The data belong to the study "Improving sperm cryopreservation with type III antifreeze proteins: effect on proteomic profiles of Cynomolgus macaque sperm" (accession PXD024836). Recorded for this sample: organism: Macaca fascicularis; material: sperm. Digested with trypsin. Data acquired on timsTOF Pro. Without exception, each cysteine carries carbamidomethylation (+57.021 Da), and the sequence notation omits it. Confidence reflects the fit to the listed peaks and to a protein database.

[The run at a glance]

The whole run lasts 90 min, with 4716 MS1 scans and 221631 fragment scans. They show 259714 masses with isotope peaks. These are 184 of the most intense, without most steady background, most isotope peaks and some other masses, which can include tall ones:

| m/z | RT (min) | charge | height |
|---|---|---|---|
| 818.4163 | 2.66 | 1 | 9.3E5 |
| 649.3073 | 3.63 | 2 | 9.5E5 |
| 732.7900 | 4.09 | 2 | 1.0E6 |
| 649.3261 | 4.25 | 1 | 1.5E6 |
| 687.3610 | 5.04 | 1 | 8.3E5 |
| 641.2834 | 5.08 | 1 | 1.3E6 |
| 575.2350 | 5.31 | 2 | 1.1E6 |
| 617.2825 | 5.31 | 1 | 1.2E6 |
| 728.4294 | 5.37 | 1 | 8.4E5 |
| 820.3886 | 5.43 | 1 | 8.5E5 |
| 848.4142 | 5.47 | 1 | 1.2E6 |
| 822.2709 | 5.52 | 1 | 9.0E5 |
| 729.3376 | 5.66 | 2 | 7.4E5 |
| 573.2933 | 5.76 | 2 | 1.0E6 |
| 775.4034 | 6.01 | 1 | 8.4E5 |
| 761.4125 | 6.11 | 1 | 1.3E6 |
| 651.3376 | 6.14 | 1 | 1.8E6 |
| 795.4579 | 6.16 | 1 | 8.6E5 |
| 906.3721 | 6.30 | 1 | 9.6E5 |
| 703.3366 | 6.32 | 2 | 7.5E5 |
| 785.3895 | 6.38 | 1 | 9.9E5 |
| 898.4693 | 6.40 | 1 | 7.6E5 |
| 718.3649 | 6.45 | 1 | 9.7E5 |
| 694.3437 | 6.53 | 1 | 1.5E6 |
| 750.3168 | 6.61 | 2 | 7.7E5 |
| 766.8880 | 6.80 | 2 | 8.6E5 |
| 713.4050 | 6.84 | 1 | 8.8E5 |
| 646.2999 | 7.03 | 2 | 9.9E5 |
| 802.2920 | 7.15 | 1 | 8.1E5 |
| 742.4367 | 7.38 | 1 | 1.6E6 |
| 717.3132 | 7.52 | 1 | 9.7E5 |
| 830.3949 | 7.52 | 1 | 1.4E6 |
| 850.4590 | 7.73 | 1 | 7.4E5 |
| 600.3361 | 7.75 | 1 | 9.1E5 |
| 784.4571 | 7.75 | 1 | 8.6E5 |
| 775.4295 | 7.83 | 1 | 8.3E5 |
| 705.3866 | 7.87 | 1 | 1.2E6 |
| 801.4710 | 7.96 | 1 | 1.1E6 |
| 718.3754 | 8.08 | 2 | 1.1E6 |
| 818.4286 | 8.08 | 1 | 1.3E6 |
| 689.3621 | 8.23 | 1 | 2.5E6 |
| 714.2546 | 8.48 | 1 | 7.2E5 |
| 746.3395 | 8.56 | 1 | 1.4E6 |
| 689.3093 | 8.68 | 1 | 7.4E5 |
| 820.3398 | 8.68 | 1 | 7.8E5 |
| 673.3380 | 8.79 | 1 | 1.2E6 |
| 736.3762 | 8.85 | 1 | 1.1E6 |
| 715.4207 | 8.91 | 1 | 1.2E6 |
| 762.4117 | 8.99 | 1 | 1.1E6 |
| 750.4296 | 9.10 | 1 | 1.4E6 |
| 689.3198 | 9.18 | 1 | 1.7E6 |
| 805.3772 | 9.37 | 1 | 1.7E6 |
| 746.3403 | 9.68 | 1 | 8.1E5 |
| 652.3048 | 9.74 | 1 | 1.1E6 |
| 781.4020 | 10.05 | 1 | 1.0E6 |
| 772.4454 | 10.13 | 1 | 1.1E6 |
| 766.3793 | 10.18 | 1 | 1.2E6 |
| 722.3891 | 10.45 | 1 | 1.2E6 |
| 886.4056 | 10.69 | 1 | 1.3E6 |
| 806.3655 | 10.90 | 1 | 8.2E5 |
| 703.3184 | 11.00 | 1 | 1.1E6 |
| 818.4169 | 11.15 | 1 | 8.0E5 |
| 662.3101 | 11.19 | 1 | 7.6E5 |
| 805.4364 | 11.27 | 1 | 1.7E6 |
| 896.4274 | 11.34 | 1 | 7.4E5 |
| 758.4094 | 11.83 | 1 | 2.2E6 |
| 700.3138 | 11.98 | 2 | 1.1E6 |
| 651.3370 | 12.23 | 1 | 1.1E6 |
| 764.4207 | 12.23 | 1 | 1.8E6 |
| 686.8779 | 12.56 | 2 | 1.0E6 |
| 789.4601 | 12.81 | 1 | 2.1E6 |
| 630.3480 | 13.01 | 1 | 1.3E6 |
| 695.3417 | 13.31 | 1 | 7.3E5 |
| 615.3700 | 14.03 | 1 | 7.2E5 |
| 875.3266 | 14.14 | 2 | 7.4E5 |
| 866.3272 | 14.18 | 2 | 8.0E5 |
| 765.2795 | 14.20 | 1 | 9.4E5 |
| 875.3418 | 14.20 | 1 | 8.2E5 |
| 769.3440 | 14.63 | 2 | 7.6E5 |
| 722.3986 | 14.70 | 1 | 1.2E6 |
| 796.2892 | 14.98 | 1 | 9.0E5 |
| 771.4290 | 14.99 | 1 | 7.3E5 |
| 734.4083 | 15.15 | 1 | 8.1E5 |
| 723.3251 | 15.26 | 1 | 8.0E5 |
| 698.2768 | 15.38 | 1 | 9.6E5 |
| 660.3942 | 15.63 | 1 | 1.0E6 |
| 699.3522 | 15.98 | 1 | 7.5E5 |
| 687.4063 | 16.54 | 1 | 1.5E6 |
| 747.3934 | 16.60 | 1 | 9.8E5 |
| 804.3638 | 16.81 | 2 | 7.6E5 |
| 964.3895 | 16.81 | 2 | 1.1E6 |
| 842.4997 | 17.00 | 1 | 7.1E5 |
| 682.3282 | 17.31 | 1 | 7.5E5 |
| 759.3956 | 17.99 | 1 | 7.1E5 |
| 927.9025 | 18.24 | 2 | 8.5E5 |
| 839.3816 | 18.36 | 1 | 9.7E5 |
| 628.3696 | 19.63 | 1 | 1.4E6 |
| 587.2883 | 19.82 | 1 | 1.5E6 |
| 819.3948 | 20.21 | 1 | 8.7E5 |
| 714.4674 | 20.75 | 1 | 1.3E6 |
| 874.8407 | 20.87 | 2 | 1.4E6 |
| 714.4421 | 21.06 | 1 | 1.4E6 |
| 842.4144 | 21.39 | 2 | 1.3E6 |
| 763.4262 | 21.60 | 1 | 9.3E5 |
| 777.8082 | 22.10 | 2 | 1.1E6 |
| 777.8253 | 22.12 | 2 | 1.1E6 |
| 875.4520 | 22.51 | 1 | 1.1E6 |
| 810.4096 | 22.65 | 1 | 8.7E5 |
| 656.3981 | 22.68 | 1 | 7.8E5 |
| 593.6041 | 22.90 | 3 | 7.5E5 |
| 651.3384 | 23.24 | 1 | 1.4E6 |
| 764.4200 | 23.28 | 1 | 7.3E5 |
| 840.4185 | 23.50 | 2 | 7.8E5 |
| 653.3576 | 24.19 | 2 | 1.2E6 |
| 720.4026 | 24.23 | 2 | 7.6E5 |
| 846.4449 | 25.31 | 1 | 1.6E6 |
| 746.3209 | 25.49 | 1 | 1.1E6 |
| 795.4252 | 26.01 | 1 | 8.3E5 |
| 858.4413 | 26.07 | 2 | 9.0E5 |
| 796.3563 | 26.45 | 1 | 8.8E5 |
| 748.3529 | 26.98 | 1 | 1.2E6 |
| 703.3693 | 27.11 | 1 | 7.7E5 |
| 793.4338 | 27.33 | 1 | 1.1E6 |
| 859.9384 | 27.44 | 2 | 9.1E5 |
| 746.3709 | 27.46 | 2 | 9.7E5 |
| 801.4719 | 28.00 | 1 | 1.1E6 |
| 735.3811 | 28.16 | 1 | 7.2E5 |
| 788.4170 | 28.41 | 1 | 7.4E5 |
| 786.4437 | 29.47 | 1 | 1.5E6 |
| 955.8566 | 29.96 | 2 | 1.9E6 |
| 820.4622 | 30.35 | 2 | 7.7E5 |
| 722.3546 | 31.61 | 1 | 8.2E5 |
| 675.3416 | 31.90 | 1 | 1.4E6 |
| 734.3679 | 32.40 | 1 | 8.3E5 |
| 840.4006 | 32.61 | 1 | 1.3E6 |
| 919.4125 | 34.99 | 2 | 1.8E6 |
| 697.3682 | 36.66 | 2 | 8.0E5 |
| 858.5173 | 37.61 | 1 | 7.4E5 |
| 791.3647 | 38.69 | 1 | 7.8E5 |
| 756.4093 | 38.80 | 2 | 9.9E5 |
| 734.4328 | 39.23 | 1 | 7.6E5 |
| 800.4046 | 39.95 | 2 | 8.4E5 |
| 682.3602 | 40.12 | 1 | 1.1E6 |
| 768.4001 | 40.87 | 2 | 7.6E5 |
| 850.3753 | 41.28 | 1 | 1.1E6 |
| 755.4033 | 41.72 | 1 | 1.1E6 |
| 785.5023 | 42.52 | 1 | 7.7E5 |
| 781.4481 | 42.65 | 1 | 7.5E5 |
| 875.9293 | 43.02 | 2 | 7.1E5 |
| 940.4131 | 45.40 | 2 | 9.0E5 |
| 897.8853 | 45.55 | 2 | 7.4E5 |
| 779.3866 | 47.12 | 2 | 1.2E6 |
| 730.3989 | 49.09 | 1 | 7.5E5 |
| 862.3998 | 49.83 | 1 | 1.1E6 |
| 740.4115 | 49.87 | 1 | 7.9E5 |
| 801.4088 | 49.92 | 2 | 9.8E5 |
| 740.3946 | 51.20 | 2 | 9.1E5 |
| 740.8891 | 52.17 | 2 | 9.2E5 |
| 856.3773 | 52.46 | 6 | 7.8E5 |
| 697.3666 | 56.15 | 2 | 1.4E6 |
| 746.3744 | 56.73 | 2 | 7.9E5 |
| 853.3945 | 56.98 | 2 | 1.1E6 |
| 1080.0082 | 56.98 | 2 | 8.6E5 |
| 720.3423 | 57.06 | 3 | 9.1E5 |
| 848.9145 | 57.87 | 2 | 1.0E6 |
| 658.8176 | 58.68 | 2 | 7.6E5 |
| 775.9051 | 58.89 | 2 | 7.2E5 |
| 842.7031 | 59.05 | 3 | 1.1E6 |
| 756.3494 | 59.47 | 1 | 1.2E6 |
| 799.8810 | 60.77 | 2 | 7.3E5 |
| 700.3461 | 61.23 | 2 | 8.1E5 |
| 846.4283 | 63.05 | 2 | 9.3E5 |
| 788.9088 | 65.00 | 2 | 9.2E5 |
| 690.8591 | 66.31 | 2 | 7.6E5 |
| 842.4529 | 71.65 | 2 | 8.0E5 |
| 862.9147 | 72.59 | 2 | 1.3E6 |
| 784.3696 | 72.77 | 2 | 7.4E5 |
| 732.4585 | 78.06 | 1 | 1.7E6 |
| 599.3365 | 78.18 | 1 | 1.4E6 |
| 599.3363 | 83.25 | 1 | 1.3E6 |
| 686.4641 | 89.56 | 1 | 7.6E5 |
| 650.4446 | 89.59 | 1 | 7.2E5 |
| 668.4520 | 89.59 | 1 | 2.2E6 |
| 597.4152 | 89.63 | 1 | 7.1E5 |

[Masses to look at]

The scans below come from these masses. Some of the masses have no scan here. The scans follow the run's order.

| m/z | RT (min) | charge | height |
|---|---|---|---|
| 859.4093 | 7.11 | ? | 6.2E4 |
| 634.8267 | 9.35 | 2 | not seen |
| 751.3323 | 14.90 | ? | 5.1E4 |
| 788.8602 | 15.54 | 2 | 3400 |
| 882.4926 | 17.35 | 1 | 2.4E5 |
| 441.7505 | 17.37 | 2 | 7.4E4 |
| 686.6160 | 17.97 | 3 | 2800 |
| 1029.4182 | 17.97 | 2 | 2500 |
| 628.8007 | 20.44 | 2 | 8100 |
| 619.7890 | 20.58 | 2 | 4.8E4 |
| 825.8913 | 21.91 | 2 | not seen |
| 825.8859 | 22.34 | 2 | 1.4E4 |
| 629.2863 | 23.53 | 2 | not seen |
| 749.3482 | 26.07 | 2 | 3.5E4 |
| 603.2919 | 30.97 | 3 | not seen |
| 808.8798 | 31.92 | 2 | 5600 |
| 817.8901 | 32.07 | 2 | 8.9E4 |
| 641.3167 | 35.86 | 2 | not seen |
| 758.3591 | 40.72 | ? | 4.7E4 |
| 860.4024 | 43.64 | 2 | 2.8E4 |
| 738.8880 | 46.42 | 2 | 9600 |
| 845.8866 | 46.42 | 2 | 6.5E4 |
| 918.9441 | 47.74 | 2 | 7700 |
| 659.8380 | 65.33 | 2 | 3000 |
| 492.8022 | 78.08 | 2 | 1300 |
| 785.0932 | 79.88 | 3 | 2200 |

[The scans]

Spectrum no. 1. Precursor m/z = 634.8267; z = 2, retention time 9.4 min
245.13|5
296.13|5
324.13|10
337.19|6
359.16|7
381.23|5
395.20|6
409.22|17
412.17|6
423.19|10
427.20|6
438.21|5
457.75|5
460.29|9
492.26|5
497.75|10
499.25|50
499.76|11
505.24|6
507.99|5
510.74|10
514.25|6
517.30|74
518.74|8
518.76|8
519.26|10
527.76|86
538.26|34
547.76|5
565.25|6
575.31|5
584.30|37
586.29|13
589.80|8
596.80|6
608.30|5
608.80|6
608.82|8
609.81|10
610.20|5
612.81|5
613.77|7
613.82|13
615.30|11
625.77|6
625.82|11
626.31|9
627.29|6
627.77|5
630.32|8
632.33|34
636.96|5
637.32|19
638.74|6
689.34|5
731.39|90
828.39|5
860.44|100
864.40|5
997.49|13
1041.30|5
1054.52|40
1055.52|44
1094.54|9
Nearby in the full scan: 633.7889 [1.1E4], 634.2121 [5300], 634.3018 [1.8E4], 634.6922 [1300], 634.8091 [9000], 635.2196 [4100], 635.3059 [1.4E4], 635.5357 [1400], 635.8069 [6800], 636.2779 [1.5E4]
Assignment: TIGHEVDGSVVR
Certainty: 0.99
Interpreted peaks: 324.13 = internal GHE | 409.22 = b4 | 423.19 = internal GHEV | 460.29 = y4 | 499.25 = y9^2 | 517.30 = y5 | 518.76 = y10-H2O^2 | 519.26 = y10-H2O^2 M+1 | 527.76 = y10^2 | 538.26 = b5 | 575.31 = y11-H2O^2 | 584.30 = y11^2 | 615.30 = y6-NH3 | 625.82 = p-H2O^2 | 626.31 = p-NH3^2 | 632.33 = y6 | 637.32 = b6 | 731.39 = y7 | 860.44 = y8 | 997.49 = y9 | 1054.52 = y10 | 1055.52 = y10 M+1 | 1094.54 = b11

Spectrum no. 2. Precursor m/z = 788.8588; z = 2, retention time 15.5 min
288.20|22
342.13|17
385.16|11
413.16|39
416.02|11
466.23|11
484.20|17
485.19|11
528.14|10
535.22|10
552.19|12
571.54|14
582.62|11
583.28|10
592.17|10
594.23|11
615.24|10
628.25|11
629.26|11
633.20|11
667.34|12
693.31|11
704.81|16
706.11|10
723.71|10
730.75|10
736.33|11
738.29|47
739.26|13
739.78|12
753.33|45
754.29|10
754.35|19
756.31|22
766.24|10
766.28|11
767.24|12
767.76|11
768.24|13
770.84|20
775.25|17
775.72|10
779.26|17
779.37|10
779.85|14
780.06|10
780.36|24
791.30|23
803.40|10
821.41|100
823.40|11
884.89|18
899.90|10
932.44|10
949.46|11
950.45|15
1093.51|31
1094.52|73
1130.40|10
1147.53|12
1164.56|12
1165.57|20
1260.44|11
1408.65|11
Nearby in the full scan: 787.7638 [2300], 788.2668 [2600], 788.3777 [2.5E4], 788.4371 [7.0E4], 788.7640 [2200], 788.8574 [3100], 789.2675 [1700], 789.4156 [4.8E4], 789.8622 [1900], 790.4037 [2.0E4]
Assignment: APEDAGSQPGSYEIR
Certainty: 0.99
Interpreted peaks: 288.20 = y2 | 413.16 = b4 | 466.23 = y8-H2O^2 | 484.20 = b5 | 628.25 = b7 | 667.34 = y5 | 704.81 = y13^2 | 738.29 = b8-H2O | 753.33 = y14^2 | 756.31 = b8 | 779.85 = p-H2O^2 | 780.36 = p-NH3^2 | 803.40 = y7-H2O | 821.41 = y7 | 932.44 = y8-NH3 | 949.46 = y8 | 1093.51 = y10 | 1147.53 = y11-NH3 | 1164.56 = y11 | 1408.65 = y13

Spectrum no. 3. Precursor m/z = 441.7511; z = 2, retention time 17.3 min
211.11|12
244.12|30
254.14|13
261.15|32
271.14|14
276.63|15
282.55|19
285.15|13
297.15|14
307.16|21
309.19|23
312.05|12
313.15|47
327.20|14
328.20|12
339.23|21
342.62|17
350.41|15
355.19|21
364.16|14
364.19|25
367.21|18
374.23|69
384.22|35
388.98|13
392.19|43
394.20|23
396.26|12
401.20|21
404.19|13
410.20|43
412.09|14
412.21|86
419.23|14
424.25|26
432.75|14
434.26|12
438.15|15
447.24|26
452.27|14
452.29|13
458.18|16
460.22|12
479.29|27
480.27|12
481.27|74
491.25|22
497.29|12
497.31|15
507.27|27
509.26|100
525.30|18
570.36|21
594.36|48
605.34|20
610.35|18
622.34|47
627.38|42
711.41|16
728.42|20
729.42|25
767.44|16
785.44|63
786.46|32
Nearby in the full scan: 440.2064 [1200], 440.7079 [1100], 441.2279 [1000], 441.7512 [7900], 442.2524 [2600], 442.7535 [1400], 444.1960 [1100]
Assignment: PGTGPVINK
Certainty: 0.99
Interpreted peaks: 244.12 = y2-NH3 | 254.14 = internal GPV | 261.15 = y2 | 285.15 = a4 | 313.15 = b4 | 327.20 = internal VIN | 355.19 = internal TGPV | 374.23 = y3 | 384.22 = y8-H2O^2 | 392.19 = b5-H2O | 410.20 = b5 | 424.25 = internal PVIN | 432.75 = p-H2O^2 | 481.27 = a6 | 491.25 = b6-H2O | 509.26 = b6 | 570.36 = y5 | 610.35 = y6-NH3 | 622.34 = b7 | 627.38 = y6 | 728.42 = y7 | 767.44 = y8-H2O | 785.44 = y8

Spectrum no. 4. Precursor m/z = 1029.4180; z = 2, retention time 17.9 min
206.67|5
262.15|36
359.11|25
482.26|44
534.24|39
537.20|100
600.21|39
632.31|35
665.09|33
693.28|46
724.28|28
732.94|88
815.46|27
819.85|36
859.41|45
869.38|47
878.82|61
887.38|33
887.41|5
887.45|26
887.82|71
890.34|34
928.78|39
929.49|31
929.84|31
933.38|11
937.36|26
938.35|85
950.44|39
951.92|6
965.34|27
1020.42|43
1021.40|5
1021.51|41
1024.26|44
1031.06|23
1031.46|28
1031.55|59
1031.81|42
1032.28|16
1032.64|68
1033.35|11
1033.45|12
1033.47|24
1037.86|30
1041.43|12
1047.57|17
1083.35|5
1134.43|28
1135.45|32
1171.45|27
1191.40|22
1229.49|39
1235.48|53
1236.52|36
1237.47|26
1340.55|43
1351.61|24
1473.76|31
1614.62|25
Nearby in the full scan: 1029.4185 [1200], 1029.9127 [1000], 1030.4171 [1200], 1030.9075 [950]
Assignment: ALVCSEYTCSGHGVCDSR
Certainty: 0.90
Interpreted peaks: 262.15 = y2 | 537.20 = y4 | 693.28 = y6 | 869.38 = y8-H2O | 878.82 = y15-H2O^2 | 887.38 = y8 | 887.82 = y15^2 | 933.38 = b17-H2O^2 | 937.36 = y16^2 | 1020.42 = p-H2O^2 | 1134.43 = y10 | 1171.45 = b10 | 1235.48 = y11 | 1614.62 = y14

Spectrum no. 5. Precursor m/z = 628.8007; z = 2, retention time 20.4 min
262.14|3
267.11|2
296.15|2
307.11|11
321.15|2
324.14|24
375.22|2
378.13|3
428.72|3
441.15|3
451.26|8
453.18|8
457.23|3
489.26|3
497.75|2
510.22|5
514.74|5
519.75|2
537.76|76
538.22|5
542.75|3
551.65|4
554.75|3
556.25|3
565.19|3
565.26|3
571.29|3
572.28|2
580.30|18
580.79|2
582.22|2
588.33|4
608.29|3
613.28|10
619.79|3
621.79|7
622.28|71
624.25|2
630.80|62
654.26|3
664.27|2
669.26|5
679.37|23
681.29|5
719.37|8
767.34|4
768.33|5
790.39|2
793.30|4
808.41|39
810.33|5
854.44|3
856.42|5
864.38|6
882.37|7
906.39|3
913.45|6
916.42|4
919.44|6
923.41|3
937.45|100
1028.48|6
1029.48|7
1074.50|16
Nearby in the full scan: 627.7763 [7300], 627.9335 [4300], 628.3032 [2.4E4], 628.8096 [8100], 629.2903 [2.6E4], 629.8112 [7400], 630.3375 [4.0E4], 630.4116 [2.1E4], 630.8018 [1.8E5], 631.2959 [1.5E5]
Assignment: DIDGHMVNLDK
Certainty: 0.90
Interpreted peaks: 262.14 = y2 | 375.22 = y3 | 428.72 = y7^2 | 457.23 = y8^2 | 489.26 = y4 | 510.22 = a5 | 514.74 = y9^2 | 538.22 = b5 | 571.29 = y10^2 | 588.33 = y5 | 619.79 = p-H2O^2 | 669.26 = b6 | 719.37 = y6 | 768.33 = b7 | 856.42 = y7 | 864.38 = b8-H2O | 882.37 = b8 | 913.45 = y8 | 1028.48 = y9 | 1029.48 = y9 M+1

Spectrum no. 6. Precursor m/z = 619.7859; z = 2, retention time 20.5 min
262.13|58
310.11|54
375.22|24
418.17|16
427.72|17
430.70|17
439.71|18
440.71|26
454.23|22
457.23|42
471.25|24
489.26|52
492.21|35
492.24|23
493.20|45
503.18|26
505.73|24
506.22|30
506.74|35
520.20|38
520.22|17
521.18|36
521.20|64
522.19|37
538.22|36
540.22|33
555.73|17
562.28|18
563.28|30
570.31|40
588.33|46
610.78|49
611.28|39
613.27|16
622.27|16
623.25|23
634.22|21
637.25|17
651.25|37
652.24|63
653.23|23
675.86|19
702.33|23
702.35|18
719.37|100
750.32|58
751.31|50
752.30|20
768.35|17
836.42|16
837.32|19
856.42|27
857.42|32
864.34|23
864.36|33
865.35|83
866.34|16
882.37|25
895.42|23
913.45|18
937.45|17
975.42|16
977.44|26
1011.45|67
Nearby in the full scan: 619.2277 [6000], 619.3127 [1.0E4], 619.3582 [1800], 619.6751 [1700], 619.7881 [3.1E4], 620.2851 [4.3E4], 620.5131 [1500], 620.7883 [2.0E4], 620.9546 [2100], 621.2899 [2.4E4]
Against scan 5, the neutral mass is about 18.03 Da lighter. The peaks in common include that scan's y2, y3, y4, y5, y6, y7, y8 and y8^2. Moved by the same mass, divided by the ion's charge: scan 5's y9^2 to 505.73, y10^2 to 562.28.
Assignment: DID[Dehydrated]GHMVNLDK
Certainty: 0.90
Interpreted peaks: 262.13 = y2 | 375.22 = y3 | 457.23 = y8^2 | 471.25 = y4-H2O | 489.26 = y4 | 492.21 = a5 | 505.73 = y9^2 | 520.22 = b5 | 538.22 = b10-NH3^2 | 562.28 = y10^2 | 570.31 = y5-H2O | 588.33 = y5 | 610.78 = p-H2O^2 | 611.28 = p-NH3^2 | 623.25 = a6 | 651.25 = b6 | 702.35 = y6-NH3 | 719.37 = y6 | 750.32 = b7 | 856.42 = y7 | 864.36 = b8 | 895.42 = y8-H2O | 913.45 = y8 | 977.44 = b9

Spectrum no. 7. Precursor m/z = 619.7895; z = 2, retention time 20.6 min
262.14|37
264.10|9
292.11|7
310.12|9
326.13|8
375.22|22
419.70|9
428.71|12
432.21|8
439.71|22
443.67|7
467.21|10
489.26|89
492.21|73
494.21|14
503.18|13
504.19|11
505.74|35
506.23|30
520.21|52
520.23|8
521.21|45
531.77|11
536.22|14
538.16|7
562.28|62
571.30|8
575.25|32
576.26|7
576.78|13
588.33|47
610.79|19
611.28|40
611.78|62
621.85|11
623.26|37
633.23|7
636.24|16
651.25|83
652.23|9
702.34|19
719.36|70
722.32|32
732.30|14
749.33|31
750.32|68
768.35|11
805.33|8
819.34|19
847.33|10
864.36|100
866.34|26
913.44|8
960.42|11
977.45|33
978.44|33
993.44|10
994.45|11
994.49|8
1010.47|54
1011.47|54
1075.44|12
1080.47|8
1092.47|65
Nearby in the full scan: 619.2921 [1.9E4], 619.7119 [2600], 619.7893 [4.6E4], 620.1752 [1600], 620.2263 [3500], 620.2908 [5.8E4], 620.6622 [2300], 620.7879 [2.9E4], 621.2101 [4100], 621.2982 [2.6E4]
The same precursor as scan 6 and at about the same time. The peaks in common include scan 6's y2, y3, y4, y5, y6, y8, y9^2 and y10^2.
Assignment: DID[Dehydrated]GHMVNLDK
Certainty: 0.90
Interpreted peaks: 262.14 = y2 | 326.13 = b3 | 375.22 = y3 | 419.70 = y7-H2O^2 | 428.71 = y7^2 | 489.26 = y4 | 492.21 = a5 | 505.74 = y9^2 | 520.21 = b5 | 562.28 = y10^2 | 571.30 = y5-NH3 | 588.33 = y5 | 610.79 = p-H2O^2 | 611.28 = p-NH3^2 | 623.26 = a6 | 633.23 = b6-H2O | 651.25 = b6 | 702.34 = y6-NH3 | 719.36 = y6 | 722.32 = a7 | 732.30 = b7-H2O | 750.32 = b7 | 847.33 = b8-NH3 | 864.36 = b8 | 913.44 = y8 | 960.42 = b9-NH3 | 977.45 = b9 | 978.44 = b9 M+1 | 993.44 = y9-NH3 | 994.45 = y9-NH3 M+1 | 1010.47 = y9 | 1011.47 = y9 M+1 | 1075.44 = b10-NH3 | 1092.47 = b10

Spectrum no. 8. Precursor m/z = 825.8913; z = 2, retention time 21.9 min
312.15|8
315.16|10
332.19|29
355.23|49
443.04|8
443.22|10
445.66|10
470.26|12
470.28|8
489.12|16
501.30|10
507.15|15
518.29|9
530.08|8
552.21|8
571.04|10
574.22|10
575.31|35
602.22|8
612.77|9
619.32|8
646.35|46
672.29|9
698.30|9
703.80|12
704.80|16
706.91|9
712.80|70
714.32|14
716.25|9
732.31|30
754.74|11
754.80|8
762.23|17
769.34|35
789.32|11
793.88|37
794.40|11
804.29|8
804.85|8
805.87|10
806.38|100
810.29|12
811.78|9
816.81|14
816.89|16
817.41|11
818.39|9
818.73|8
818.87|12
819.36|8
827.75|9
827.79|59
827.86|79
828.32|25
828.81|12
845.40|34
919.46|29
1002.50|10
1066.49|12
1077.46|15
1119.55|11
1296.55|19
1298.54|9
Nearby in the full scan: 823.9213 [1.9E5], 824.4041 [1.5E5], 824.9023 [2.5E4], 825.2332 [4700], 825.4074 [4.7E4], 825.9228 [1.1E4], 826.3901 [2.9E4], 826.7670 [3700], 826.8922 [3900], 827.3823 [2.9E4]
Assignment: LIQDDM[Oxidation]ICAGSVQGK
Certainty: 0.99
Interpreted peaks: 315.16 = y3-NH3 | 332.19 = y3 | 355.23 = b3 | 470.26 = b4 | 518.29 = y5 | 575.31 = y6 | 646.35 = y7 | 703.80 = y13-H2O^2 | 712.80 = y13^2 | 732.31 = b6 | 769.34 = y14^2 | 793.88 = p-CH4SO^2 | 806.38 = y8 | 816.89 = p-H2O^2 | 817.41 = a7 | 845.40 = b7 | 919.46 = y9 | 1002.50 = y10-CH4SO | 1066.49 = y10 | 1296.55 = y12

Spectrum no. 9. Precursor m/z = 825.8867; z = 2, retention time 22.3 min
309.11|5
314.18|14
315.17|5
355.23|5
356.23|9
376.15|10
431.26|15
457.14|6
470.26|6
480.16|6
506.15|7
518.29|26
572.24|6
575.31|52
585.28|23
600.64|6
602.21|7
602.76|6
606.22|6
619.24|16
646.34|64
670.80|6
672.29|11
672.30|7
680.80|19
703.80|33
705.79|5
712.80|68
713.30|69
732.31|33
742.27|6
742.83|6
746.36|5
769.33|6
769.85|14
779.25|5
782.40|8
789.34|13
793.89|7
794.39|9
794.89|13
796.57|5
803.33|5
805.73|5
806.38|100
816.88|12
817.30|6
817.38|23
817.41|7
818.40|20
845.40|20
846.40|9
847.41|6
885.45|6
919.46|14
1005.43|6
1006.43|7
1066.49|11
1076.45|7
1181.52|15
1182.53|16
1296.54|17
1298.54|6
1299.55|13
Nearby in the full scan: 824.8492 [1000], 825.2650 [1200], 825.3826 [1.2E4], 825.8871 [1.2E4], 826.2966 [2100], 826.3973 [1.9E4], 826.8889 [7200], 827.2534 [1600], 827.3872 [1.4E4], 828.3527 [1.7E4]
Same precursor as scan 8 and at about the same time. Recurring here: scan 8's y5, y6, y7, y8, y9, y10, y12 and y13^2.
Assignment: LIQDDM[Oxidation]ICAGSVQGK
Certainty: 0.99
Interpreted peaks: 314.18 = y3-H2O | 355.23 = b3 | 431.26 = y4 | 470.26 = b4 | 518.29 = y5 | 575.31 = y6 | 585.28 = b5 | 646.34 = y7 | 680.80 = y13-CH4SO^2 | 703.80 = y13-H2O^2 | 712.80 = y13^2 | 713.30 = y13^2 M+1 | 732.31 = b6 | 789.34 = y8-NH3 | 793.89 = p-CH4SO^2 | 806.38 = y8 | 816.88 = p-H2O^2 | 817.38 = p-NH3^2 | 817.41 = a7 | 845.40 = b7 | 919.46 = y9 | 1005.43 = b8 | 1006.43 = b8 M+1 | 1066.49 = y10 | 1076.45 = b9 | 1181.52 = y11 | 1182.53 = y11 M+1 | 1296.54 = y12

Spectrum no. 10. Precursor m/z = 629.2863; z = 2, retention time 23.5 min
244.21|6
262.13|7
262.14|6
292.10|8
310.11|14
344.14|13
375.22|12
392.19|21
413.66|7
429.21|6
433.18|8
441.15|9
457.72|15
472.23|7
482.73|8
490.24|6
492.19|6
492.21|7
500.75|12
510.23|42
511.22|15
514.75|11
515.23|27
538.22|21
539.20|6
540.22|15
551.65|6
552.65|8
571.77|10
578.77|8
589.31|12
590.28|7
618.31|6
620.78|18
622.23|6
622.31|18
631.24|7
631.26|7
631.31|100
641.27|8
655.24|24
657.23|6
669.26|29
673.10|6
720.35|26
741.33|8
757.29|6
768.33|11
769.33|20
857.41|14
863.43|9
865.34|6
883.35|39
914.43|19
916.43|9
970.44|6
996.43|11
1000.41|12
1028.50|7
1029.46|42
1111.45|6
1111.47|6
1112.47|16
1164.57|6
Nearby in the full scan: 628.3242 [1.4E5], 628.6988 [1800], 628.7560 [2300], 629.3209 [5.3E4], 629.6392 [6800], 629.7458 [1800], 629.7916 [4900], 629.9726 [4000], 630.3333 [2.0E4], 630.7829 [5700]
Against scan 5, the neutral mass is about 0.97 Da heavier. Shared peaks include that scan's b5, b6, b7 and y3. Moved by the same mass: that scan's b8 to 883.35, y4 to 490.24, y5 to 589.31, y6 to 720.35, y7 to 857.41.
Assignment: DIDGHMVN[Deamidated]LDK
Certainty: 0.99
Interpreted peaks: 310.11 = internal DGH | 344.14 = b3 | 375.22 = y3 | 429.21 = y7^2 | 433.18 = b8-H2O^2 | 457.72 = y8^2 | 472.23 = y4-H2O | 490.24 = y4 | 510.23 = a5 | 515.23 = y9^2 | 538.22 = b5 | 571.77 = y10^2 | 589.31 = y5 | 620.78 = p-NH3^2 | 641.27 = a6 | 669.26 = b6 | 720.35 = y6 | 768.33 = b7 | 857.41 = y7 | 865.34 = b8-H2O | 883.35 = b8 | 914.43 = y8 | 996.43 = b9 | 1029.46 = y9 | 1111.47 = b10

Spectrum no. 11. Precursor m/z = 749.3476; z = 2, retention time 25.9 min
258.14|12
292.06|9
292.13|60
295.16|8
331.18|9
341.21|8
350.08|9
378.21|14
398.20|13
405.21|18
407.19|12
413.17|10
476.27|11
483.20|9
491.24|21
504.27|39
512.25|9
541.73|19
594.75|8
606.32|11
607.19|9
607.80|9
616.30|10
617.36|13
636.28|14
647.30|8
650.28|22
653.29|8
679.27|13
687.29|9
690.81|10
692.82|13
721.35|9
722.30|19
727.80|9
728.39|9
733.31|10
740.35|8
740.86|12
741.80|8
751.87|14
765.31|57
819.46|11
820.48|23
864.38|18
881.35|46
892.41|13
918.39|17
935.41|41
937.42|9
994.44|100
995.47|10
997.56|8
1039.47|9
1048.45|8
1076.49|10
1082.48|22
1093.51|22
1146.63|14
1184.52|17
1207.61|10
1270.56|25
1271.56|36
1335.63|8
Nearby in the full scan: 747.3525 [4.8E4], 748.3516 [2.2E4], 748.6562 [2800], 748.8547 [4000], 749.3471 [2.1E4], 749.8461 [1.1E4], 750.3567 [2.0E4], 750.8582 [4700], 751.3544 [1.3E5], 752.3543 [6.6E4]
Assignment: NLSTFAVDGK[Carbamyl]DCK
Certainty: 0.65
Next best: NLSTFAVDGKDCK[Carbamyl], probability 0.20
Too few site-determining ions to place the modification firmly.
Interpreted peaks for the first candidate: 398.20 = b4-H2O | 407.19 = internal STFA | 616.30 = b6-H2O | 650.28 = y5 | 765.31 = y6 | 864.38 = y7 | 918.39 = y8-NH3 | 935.41 = y8 | 1082.48 = y9 | 1270.56 = y11 | 1271.56 = y11 M+1

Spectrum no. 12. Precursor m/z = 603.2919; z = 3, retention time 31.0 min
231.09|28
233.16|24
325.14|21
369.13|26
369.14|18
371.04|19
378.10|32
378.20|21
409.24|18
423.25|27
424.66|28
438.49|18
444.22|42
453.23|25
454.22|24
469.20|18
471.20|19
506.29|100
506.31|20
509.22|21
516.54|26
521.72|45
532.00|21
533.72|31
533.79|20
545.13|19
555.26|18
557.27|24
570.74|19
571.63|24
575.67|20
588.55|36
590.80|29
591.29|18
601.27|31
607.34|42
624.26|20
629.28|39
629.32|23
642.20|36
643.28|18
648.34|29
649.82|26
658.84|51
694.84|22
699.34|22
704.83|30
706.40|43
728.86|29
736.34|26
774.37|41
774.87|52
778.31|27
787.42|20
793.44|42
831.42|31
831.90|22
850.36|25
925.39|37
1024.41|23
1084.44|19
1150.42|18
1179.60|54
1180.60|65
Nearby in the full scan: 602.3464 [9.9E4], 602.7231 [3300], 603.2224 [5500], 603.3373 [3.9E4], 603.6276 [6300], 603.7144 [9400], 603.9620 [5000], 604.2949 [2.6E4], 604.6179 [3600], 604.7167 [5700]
Assignment: FICAHPASMSVTPVYK
Certainty: 0.90
Interpreted peaks: 409.24 = y3 | 506.31 = y4 | 601.27 = b11^2 | 607.34 = y5 | 629.28 = b5 | 649.82 = y12-H2O^2 | 658.84 = y12^2 | 706.40 = y6 | 774.37 = y14^2 | 774.87 = y14^2 M+1 | 793.44 = y7 | 1084.44 = b10-H2O | 1179.60 = y11 | 1180.60 = y11 M+1

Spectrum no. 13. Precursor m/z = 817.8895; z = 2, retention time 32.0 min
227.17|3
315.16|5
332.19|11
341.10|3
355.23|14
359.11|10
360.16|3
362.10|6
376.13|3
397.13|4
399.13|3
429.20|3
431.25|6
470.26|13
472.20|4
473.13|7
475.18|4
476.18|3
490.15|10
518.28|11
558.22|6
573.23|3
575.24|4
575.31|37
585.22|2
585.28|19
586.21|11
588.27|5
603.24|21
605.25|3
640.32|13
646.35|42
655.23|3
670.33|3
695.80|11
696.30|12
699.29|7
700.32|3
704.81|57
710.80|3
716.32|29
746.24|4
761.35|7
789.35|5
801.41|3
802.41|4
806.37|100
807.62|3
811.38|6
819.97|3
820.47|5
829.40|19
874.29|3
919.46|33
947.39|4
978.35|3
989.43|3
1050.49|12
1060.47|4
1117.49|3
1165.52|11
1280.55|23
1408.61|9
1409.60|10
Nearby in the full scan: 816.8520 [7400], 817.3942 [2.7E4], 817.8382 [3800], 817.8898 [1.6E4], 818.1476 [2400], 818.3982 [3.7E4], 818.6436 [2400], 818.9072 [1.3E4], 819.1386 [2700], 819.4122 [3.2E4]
Compared with scan 9, this peptide measures about 15.99 Da lighter. Shared peaks include scan 9's b4, b5, y4, y5, y6, y7, y8 and y9. Shifted by that mass: scan 9's b6 to 716.32, b7 to 829.40, b8 to 989.43, b9 to 1060.47, y10 to 1050.49.
Assignment: LIQDDMICAGSVQGK
Certainty: 0.99
Interpreted peaks: 227.17 = b2 | 315.16 = y3-NH3 | 332.19 = y3 | 355.23 = b3 | 359.11 = internal QDD | 360.16 = internal DMI | 362.10 = internal DDM | 431.25 = y4 | 470.26 = b4 | 472.20 = internal IQDD | 475.18 = internal DDMI | 490.15 = internal QDDM | 518.28 = y5 | 575.31 = y6 | 585.28 = b5 | 646.35 = y7 | 695.80 = y13-H2O^2 | 696.30 = y13-NH3^2 | 699.29 = b6-NH3 | 704.81 = y13^2 | 716.32 = b6 | 761.35 = y14^2 | 789.35 = y8-NH3 | 801.41 = a7 | 806.37 = y8 | 811.38 = b7-H2O | 829.40 = b7 | 919.46 = y9 | 989.43 = b8 | 1050.49 = y10 | 1060.47 = b9 | 1117.49 = b10 | 1165.52 = y11 | 1280.55 = y12 | 1408.61 = y13 | 1409.60 = y13 M+1

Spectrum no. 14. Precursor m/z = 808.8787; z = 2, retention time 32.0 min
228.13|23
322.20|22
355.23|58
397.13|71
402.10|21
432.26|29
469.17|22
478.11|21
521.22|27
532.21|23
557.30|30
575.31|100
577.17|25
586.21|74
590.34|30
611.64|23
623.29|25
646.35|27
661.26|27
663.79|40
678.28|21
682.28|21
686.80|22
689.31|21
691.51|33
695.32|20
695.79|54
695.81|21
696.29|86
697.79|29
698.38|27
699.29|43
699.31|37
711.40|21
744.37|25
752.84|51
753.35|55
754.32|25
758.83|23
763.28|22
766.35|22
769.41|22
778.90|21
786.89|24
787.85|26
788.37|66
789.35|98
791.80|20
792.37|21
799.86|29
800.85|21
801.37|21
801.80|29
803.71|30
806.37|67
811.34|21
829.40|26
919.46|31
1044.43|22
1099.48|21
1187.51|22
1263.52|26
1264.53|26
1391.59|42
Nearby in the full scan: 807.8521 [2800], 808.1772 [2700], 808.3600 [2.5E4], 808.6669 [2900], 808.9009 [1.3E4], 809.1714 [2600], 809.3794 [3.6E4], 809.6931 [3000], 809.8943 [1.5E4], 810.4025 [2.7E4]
Assignment: LIQD[Dehydrated]DMICAGSVQGK
Certainty: 0.40
Next best: LIQDD[Dehydrated]MICAGSVQGK, probability 0.40; anything else, probability 0.20
Too few site-determining ions to place the modification firmly.
Interpreted peaks for the first candidate: 355.23 = b3 | 557.30 = y6-H2O | 575.31 = y6 | 646.35 = y7 | 686.80 = y13-H2O^2 | 695.81 = y13^2 | 788.37 = y8-H2O | 789.35 = y8-NH3 | 806.37 = y8 | 919.46 = y9 | 1099.48 = b10

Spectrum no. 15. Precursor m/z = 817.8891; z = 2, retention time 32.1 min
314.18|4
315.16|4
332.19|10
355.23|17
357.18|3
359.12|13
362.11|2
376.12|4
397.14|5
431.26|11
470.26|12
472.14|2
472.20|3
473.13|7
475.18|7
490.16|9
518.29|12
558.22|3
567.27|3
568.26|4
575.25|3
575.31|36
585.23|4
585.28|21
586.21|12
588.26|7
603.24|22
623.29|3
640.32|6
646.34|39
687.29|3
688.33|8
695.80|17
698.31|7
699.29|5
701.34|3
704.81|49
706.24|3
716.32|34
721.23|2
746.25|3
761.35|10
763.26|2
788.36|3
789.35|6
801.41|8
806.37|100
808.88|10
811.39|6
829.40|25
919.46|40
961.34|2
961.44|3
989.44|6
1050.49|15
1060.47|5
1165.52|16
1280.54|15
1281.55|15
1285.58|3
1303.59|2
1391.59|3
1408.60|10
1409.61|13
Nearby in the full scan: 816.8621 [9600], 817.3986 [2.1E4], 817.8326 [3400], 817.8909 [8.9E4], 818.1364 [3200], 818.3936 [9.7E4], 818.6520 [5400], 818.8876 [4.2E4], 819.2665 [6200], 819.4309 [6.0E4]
The same precursor as scan 13 and at about the same time. The peaks in common include that scan's y8, y9, y10, y11, y12, y13, y13^2 and y14^2.
Assignment: LIQDDMICAGSVQGK
Certainty: 0.99
Interpreted peaks: 314.18 = y3-H2O | 315.16 = y3-NH3 | 332.19 = y3 | 355.23 = b3 | 359.12 = internal QDD | 376.12 = internal CAGS | 431.26 = y4 | 470.26 = b4 | 472.20 = internal IQDD | 475.18 = internal DDMI | 490.16 = internal QDDM | 518.29 = y5 | 567.27 = b5-H2O | 568.26 = b5-NH3 | 575.31 = y6 | 585.28 = b5 | 646.34 = y7 | 688.33 = a6 | 695.80 = y13-H2O^2 | 698.31 = b6-H2O | 699.29 = b6-NH3 | 704.81 = y13^2 | 716.32 = b6 | 761.35 = y14^2 | 788.36 = y8-H2O | 789.35 = y8-NH3 | 801.41 = a7 | 806.37 = y8 | 808.88 = p-H2O^2 | 811.39 = b7-H2O | 829.40 = b7 | 919.46 = y9 | 961.44 = a8 | 989.44 = b8 | 1050.49 = y10 | 1060.47 = b9 | 1165.52 = y11 | 1280.54 = y12 | 1281.55 = y12 M+1 | 1285.58 = b12-H2O | 1303.59 = b12 | 1408.60 = y13 | 1409.61 = y13 M+1

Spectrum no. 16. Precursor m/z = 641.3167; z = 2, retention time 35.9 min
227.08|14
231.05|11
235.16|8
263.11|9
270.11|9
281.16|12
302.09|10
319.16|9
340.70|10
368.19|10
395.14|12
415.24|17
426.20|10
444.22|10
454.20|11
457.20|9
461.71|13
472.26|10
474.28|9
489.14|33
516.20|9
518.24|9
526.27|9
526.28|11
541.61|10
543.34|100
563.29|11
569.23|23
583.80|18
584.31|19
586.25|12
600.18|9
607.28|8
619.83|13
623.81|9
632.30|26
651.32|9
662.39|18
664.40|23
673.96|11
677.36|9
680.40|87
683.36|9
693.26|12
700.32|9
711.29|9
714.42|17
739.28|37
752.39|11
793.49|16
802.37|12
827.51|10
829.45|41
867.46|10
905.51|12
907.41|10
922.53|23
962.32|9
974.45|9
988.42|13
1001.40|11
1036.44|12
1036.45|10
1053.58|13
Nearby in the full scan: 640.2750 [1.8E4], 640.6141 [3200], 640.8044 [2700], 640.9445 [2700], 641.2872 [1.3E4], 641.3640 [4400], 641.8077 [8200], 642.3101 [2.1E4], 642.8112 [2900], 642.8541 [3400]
Assignment: DDEEIHPLSVK
Certainty: 0.99
Interpreted peaks: 489.14 = b4 | 543.34 = y5 | 583.80 = y10^2 | 632.30 = p-H2O^2 | 662.39 = y6-H2O | 680.40 = y6 | 711.29 = a6 | 739.28 = b6 | 793.49 = y7 | 922.53 = y8 | 1036.45 = b9

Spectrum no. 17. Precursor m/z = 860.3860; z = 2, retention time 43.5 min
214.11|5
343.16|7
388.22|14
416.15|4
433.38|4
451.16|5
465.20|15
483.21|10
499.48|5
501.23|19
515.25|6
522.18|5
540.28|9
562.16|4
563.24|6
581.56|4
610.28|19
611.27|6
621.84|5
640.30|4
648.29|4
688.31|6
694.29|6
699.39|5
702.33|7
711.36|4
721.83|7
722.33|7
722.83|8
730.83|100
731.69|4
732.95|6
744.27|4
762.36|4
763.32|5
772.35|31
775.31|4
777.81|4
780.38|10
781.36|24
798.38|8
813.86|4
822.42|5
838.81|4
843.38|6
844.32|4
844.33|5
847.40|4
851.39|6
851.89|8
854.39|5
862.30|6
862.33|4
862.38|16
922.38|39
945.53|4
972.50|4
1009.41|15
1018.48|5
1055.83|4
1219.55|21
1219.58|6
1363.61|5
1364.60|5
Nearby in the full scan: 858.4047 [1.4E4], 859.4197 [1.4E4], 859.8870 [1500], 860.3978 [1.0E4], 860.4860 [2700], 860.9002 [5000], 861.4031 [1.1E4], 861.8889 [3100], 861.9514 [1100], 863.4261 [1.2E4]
Assignment: ASTPGSPLSPTEYEHF
Certainty: 0.90
Interpreted peaks: 343.16 = internal STPG | 483.21 = b6-H2O | 501.23 = b6 | 610.28 = y10^2 | 711.36 = b8 | 721.83 = y13-H2O^2 | 722.33 = y13-H2O^2 M+1 | 722.83 = y13-H2O^2 M+2 | 730.83 = y13^2 | 772.35 = y14-H2O^2 | 780.38 = b9-H2O | 781.36 = y14^2 | 851.39 = p-H2O^2 | 851.89 = p-H2O^2 M+1 | 922.38 = y7 | 1009.41 = y8 | 1219.55 = y10 | 1363.61 = y12

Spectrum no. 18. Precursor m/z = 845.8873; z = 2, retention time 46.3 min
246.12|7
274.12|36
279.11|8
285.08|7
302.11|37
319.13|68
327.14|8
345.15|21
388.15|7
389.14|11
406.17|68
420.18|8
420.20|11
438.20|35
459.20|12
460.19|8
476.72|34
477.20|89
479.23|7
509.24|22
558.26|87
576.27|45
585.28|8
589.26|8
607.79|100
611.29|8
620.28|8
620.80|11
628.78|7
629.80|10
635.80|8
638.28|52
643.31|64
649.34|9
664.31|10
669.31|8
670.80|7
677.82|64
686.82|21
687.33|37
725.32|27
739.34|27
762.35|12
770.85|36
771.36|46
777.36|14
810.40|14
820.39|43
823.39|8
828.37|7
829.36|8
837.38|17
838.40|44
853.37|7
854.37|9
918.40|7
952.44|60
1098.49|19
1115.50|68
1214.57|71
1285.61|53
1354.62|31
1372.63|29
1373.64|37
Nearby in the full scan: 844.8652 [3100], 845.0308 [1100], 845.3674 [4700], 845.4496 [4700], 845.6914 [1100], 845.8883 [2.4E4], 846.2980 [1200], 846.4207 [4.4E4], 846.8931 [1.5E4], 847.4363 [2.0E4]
Assignment: NHSVAESLNYVASWN
Certainty: 0.99
Interpreted peaks: 246.12 = internal SW-CO | 274.12 = internal SW | 302.11 = y2-NH3 | 319.13 = y2 | 327.14 = internal ASW-H2O | 345.15 = internal ASW | 388.15 = y3-H2O | 389.14 = y3-NH3 | 406.17 = y3 | 420.20 = b4-H2O | 438.20 = b4 | 459.20 = y4-H2O | 460.19 = y4-NH3 | 476.72 = b9^2 | 477.20 = y4 | 509.24 = b5 | 558.26 = b10^2 | 576.27 = y5 | 607.79 = b11^2 | 620.28 = b6-H2O | 638.28 = b6 | 643.31 = b12^2 | 677.82 = b13-H2O^2 | 686.82 = b13^2 | 725.32 = b7 | 739.34 = y6 | 770.85 = b14-H2O^2 | 771.36 = b14-NH3^2 | 810.40 = a8 | 820.39 = b8-H2O | 837.38 = p-NH3^2 | 838.40 = b8 | 853.37 = y7 | 952.44 = b9 | 1098.49 = b10-NH3 | 1115.50 = b10 | 1214.57 = b11 | 1285.61 = b12 | 1354.62 = b13-H2O | 1372.63 = b13 | 1373.64 = b13 M+1

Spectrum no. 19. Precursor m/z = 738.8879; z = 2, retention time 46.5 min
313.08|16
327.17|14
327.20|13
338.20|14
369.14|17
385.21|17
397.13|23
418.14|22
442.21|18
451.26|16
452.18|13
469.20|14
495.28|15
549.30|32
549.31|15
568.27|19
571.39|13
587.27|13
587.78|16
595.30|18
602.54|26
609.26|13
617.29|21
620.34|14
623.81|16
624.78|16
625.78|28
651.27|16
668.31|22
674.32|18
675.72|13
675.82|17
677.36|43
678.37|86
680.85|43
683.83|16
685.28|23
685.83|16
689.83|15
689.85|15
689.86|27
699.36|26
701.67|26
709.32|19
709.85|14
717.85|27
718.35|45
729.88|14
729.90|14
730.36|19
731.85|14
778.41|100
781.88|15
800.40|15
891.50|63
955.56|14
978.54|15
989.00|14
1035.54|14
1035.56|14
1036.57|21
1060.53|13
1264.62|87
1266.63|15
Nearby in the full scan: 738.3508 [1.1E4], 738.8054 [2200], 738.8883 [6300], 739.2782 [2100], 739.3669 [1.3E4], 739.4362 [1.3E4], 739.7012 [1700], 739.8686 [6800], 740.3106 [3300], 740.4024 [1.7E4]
Assignment: VIGGDGSLTGANLFR
Certainty: 0.50
Next best: VIGGDGSLTGANIFR, probability 0.50
The sequence fits with Ile and with Leu.
Interpreted peaks for the first candidate: 327.20 = b4 | 549.31 = y4 | 568.27 = b7-H2O | 595.30 = y12-H2O^2 | 620.34 = y5 | 623.81 = y13-H2O^2 | 677.36 = y6 | 680.85 = y14-NH3^2 | 699.36 = b8 | 729.88 = p-H2O^2 | 778.41 = y7 | 800.40 = b9 | 891.50 = y8 | 978.54 = y9 | 1035.56 = y10 | 1264.62 = y13

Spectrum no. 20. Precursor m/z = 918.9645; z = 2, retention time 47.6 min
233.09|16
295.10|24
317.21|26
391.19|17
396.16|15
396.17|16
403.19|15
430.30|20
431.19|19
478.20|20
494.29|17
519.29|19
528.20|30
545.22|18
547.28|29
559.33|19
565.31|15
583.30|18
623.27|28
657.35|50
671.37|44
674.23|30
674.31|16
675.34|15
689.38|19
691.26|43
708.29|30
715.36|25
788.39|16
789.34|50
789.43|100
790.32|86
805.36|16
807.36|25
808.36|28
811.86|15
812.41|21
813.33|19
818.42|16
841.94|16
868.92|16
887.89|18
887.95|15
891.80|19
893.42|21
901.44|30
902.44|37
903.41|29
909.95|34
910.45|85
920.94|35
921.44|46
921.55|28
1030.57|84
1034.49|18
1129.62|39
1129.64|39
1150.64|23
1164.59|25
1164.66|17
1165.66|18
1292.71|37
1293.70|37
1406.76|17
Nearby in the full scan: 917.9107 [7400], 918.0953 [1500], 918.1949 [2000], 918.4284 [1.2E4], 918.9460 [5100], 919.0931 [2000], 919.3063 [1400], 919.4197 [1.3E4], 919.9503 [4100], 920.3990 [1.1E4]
Assignment: GGSQTNYVLQTEELVAK
Certainty: 0.99
Interpreted peaks: 317.21 = y3 | 403.19 = a5 | 430.30 = y4 | 431.19 = b5 | 528.20 = b6-NH3 | 545.22 = b6 | 559.33 = y5 | 691.26 = b7-NH3 | 708.29 = b7 | 789.34 = b8-H2O | 789.43 = y7 | 790.32 = b8-NH3 | 807.36 = b8 | 818.42 = y14^2 | 902.44 = b9-H2O | 903.41 = b9-NH3 | 909.95 = p-H2O^2 | 910.45 = p-NH3^2 | 1030.57 = y9 | 1129.64 = y10 | 1292.71 = y11 | 1293.70 = y11 M+1

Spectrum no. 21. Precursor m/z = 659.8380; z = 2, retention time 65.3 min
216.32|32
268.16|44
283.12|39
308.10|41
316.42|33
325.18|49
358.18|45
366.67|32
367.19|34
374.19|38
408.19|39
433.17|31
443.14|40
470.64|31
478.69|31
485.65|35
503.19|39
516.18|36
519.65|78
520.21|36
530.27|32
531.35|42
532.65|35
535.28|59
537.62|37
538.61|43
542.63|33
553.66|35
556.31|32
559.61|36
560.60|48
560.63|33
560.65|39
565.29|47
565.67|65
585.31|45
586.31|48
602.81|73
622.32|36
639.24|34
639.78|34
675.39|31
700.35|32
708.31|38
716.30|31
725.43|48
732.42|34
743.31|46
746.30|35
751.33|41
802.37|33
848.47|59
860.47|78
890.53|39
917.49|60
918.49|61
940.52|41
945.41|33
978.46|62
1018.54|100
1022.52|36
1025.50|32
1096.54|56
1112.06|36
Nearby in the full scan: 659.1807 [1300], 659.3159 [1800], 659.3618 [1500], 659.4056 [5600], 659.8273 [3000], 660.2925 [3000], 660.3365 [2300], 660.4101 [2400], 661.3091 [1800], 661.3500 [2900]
Assignment: GGWTGQGGSILGTK
Certainty: 0.99
Interpreted peaks: 283.12 = b3-H2O | 531.35 = y5 | 602.81 = y12^2 | 622.32 = y13-H2O^2 | 675.39 = y7 | 732.42 = y8 | 860.47 = y9 | 917.49 = y10 | 918.49 = y10 M+1 | 1018.54 = y11

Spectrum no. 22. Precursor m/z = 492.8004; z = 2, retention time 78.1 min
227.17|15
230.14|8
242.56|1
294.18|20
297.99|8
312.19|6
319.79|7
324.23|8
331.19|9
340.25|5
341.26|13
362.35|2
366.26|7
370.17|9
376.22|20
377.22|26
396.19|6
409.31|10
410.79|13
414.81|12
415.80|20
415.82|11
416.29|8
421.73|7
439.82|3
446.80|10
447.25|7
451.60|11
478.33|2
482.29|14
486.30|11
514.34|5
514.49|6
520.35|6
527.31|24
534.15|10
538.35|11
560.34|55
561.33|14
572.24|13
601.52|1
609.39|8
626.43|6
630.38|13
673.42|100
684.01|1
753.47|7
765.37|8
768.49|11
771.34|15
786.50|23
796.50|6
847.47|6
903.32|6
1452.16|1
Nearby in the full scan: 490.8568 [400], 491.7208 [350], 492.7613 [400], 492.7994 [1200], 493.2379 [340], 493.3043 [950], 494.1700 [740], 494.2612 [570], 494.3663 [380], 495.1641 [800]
Assignment: TPLILATQK
Certainty: 0.99
Interpreted peaks: 227.17 = internal LI | 294.18 = b3-H2O | 312.19 = b3 | 376.22 = y3 | 447.25 = y4 | 520.35 = b5-H2O | 538.35 = b5 | 560.34 = y5 | 609.39 = b6 | 673.42 = y6 | 768.49 = y7-H2O | 786.50 = y7

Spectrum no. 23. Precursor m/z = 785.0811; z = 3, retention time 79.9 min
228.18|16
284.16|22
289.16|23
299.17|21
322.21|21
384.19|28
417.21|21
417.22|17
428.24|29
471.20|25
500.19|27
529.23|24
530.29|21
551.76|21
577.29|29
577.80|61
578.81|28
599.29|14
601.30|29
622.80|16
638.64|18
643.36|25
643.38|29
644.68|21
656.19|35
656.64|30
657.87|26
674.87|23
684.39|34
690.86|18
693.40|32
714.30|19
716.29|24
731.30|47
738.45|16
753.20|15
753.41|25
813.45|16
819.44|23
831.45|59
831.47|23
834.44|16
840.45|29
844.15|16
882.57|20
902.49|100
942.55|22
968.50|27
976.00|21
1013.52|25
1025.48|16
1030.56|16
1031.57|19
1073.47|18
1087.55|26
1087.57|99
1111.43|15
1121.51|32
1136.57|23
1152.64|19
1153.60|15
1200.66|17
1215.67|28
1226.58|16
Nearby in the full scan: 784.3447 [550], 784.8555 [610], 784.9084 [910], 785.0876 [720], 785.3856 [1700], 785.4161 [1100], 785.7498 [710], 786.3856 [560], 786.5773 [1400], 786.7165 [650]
Assignment: NAQMAQSPVLLLGGAASTLLQNR
Certainty: 0.90
Interpreted peaks: 289.16 = y2 | 417.22 = y3 | 643.38 = y5 | 714.30 = b7-NH3 | 731.30 = b7 | 813.45 = y7-H2O | 831.47 = y7 | 902.49 = y8 | 1013.52 = y10-NH3 | 1030.56 = y10 | 1031.57 = y10 M+1 | 1087.57 = y11 | 1136.57 = b11-NH3 | 1153.60 = b11 | 1200.66 = y12

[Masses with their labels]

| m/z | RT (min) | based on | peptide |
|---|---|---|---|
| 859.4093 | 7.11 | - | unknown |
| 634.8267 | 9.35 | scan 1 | TIGHEVDGSVVR |
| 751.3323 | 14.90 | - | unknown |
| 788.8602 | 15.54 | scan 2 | APEDAGSQPGSYEIR |
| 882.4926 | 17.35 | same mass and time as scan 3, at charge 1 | PGTGPVINK |
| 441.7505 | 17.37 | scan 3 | PGTGPVINK |
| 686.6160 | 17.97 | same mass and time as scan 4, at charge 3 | ALVCSEYTCSGHGVCDSR |
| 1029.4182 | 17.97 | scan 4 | ALVCSEYTCSGHGVCDSR |
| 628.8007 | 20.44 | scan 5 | DIDGHMVNLDK |
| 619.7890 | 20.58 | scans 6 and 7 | DID[Dehydrated]GHMVNLDK |
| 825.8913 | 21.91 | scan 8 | LIQDDM[Oxidation]ICAGSVQGK |
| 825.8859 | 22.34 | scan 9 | LIQDDM[Oxidation]ICAGSVQGK |
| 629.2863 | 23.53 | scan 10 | DIDGHMVN[Deamidated]LDK |
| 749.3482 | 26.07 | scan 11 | NLSTFAVDGK[Carbamyl]DCK (site uncertain) |
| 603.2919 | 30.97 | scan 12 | FICAHPASMSVTPVYK |
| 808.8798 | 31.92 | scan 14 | LIQD[Dehydrated]DMICAGSVQGK (site uncertain) |
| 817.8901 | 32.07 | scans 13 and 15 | LIQDDMICAGSVQGK |
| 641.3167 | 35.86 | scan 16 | DDEEIHPLSVK |
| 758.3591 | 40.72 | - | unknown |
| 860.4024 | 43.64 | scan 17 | ASTPGSPLSPTEYEHF |
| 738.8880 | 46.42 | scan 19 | VIGGDGSLTGANLFR (I or L uncertain) |
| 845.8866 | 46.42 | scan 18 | NHSVAESLNYVASWN |
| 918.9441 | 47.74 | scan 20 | GGSQTNYVLQTEELVAK |
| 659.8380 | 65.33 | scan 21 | GGWTGQGGSILGTK |
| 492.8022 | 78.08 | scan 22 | TPLILATQK |
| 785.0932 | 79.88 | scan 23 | NAQMAQSPVLLLGGAASTLLQNR |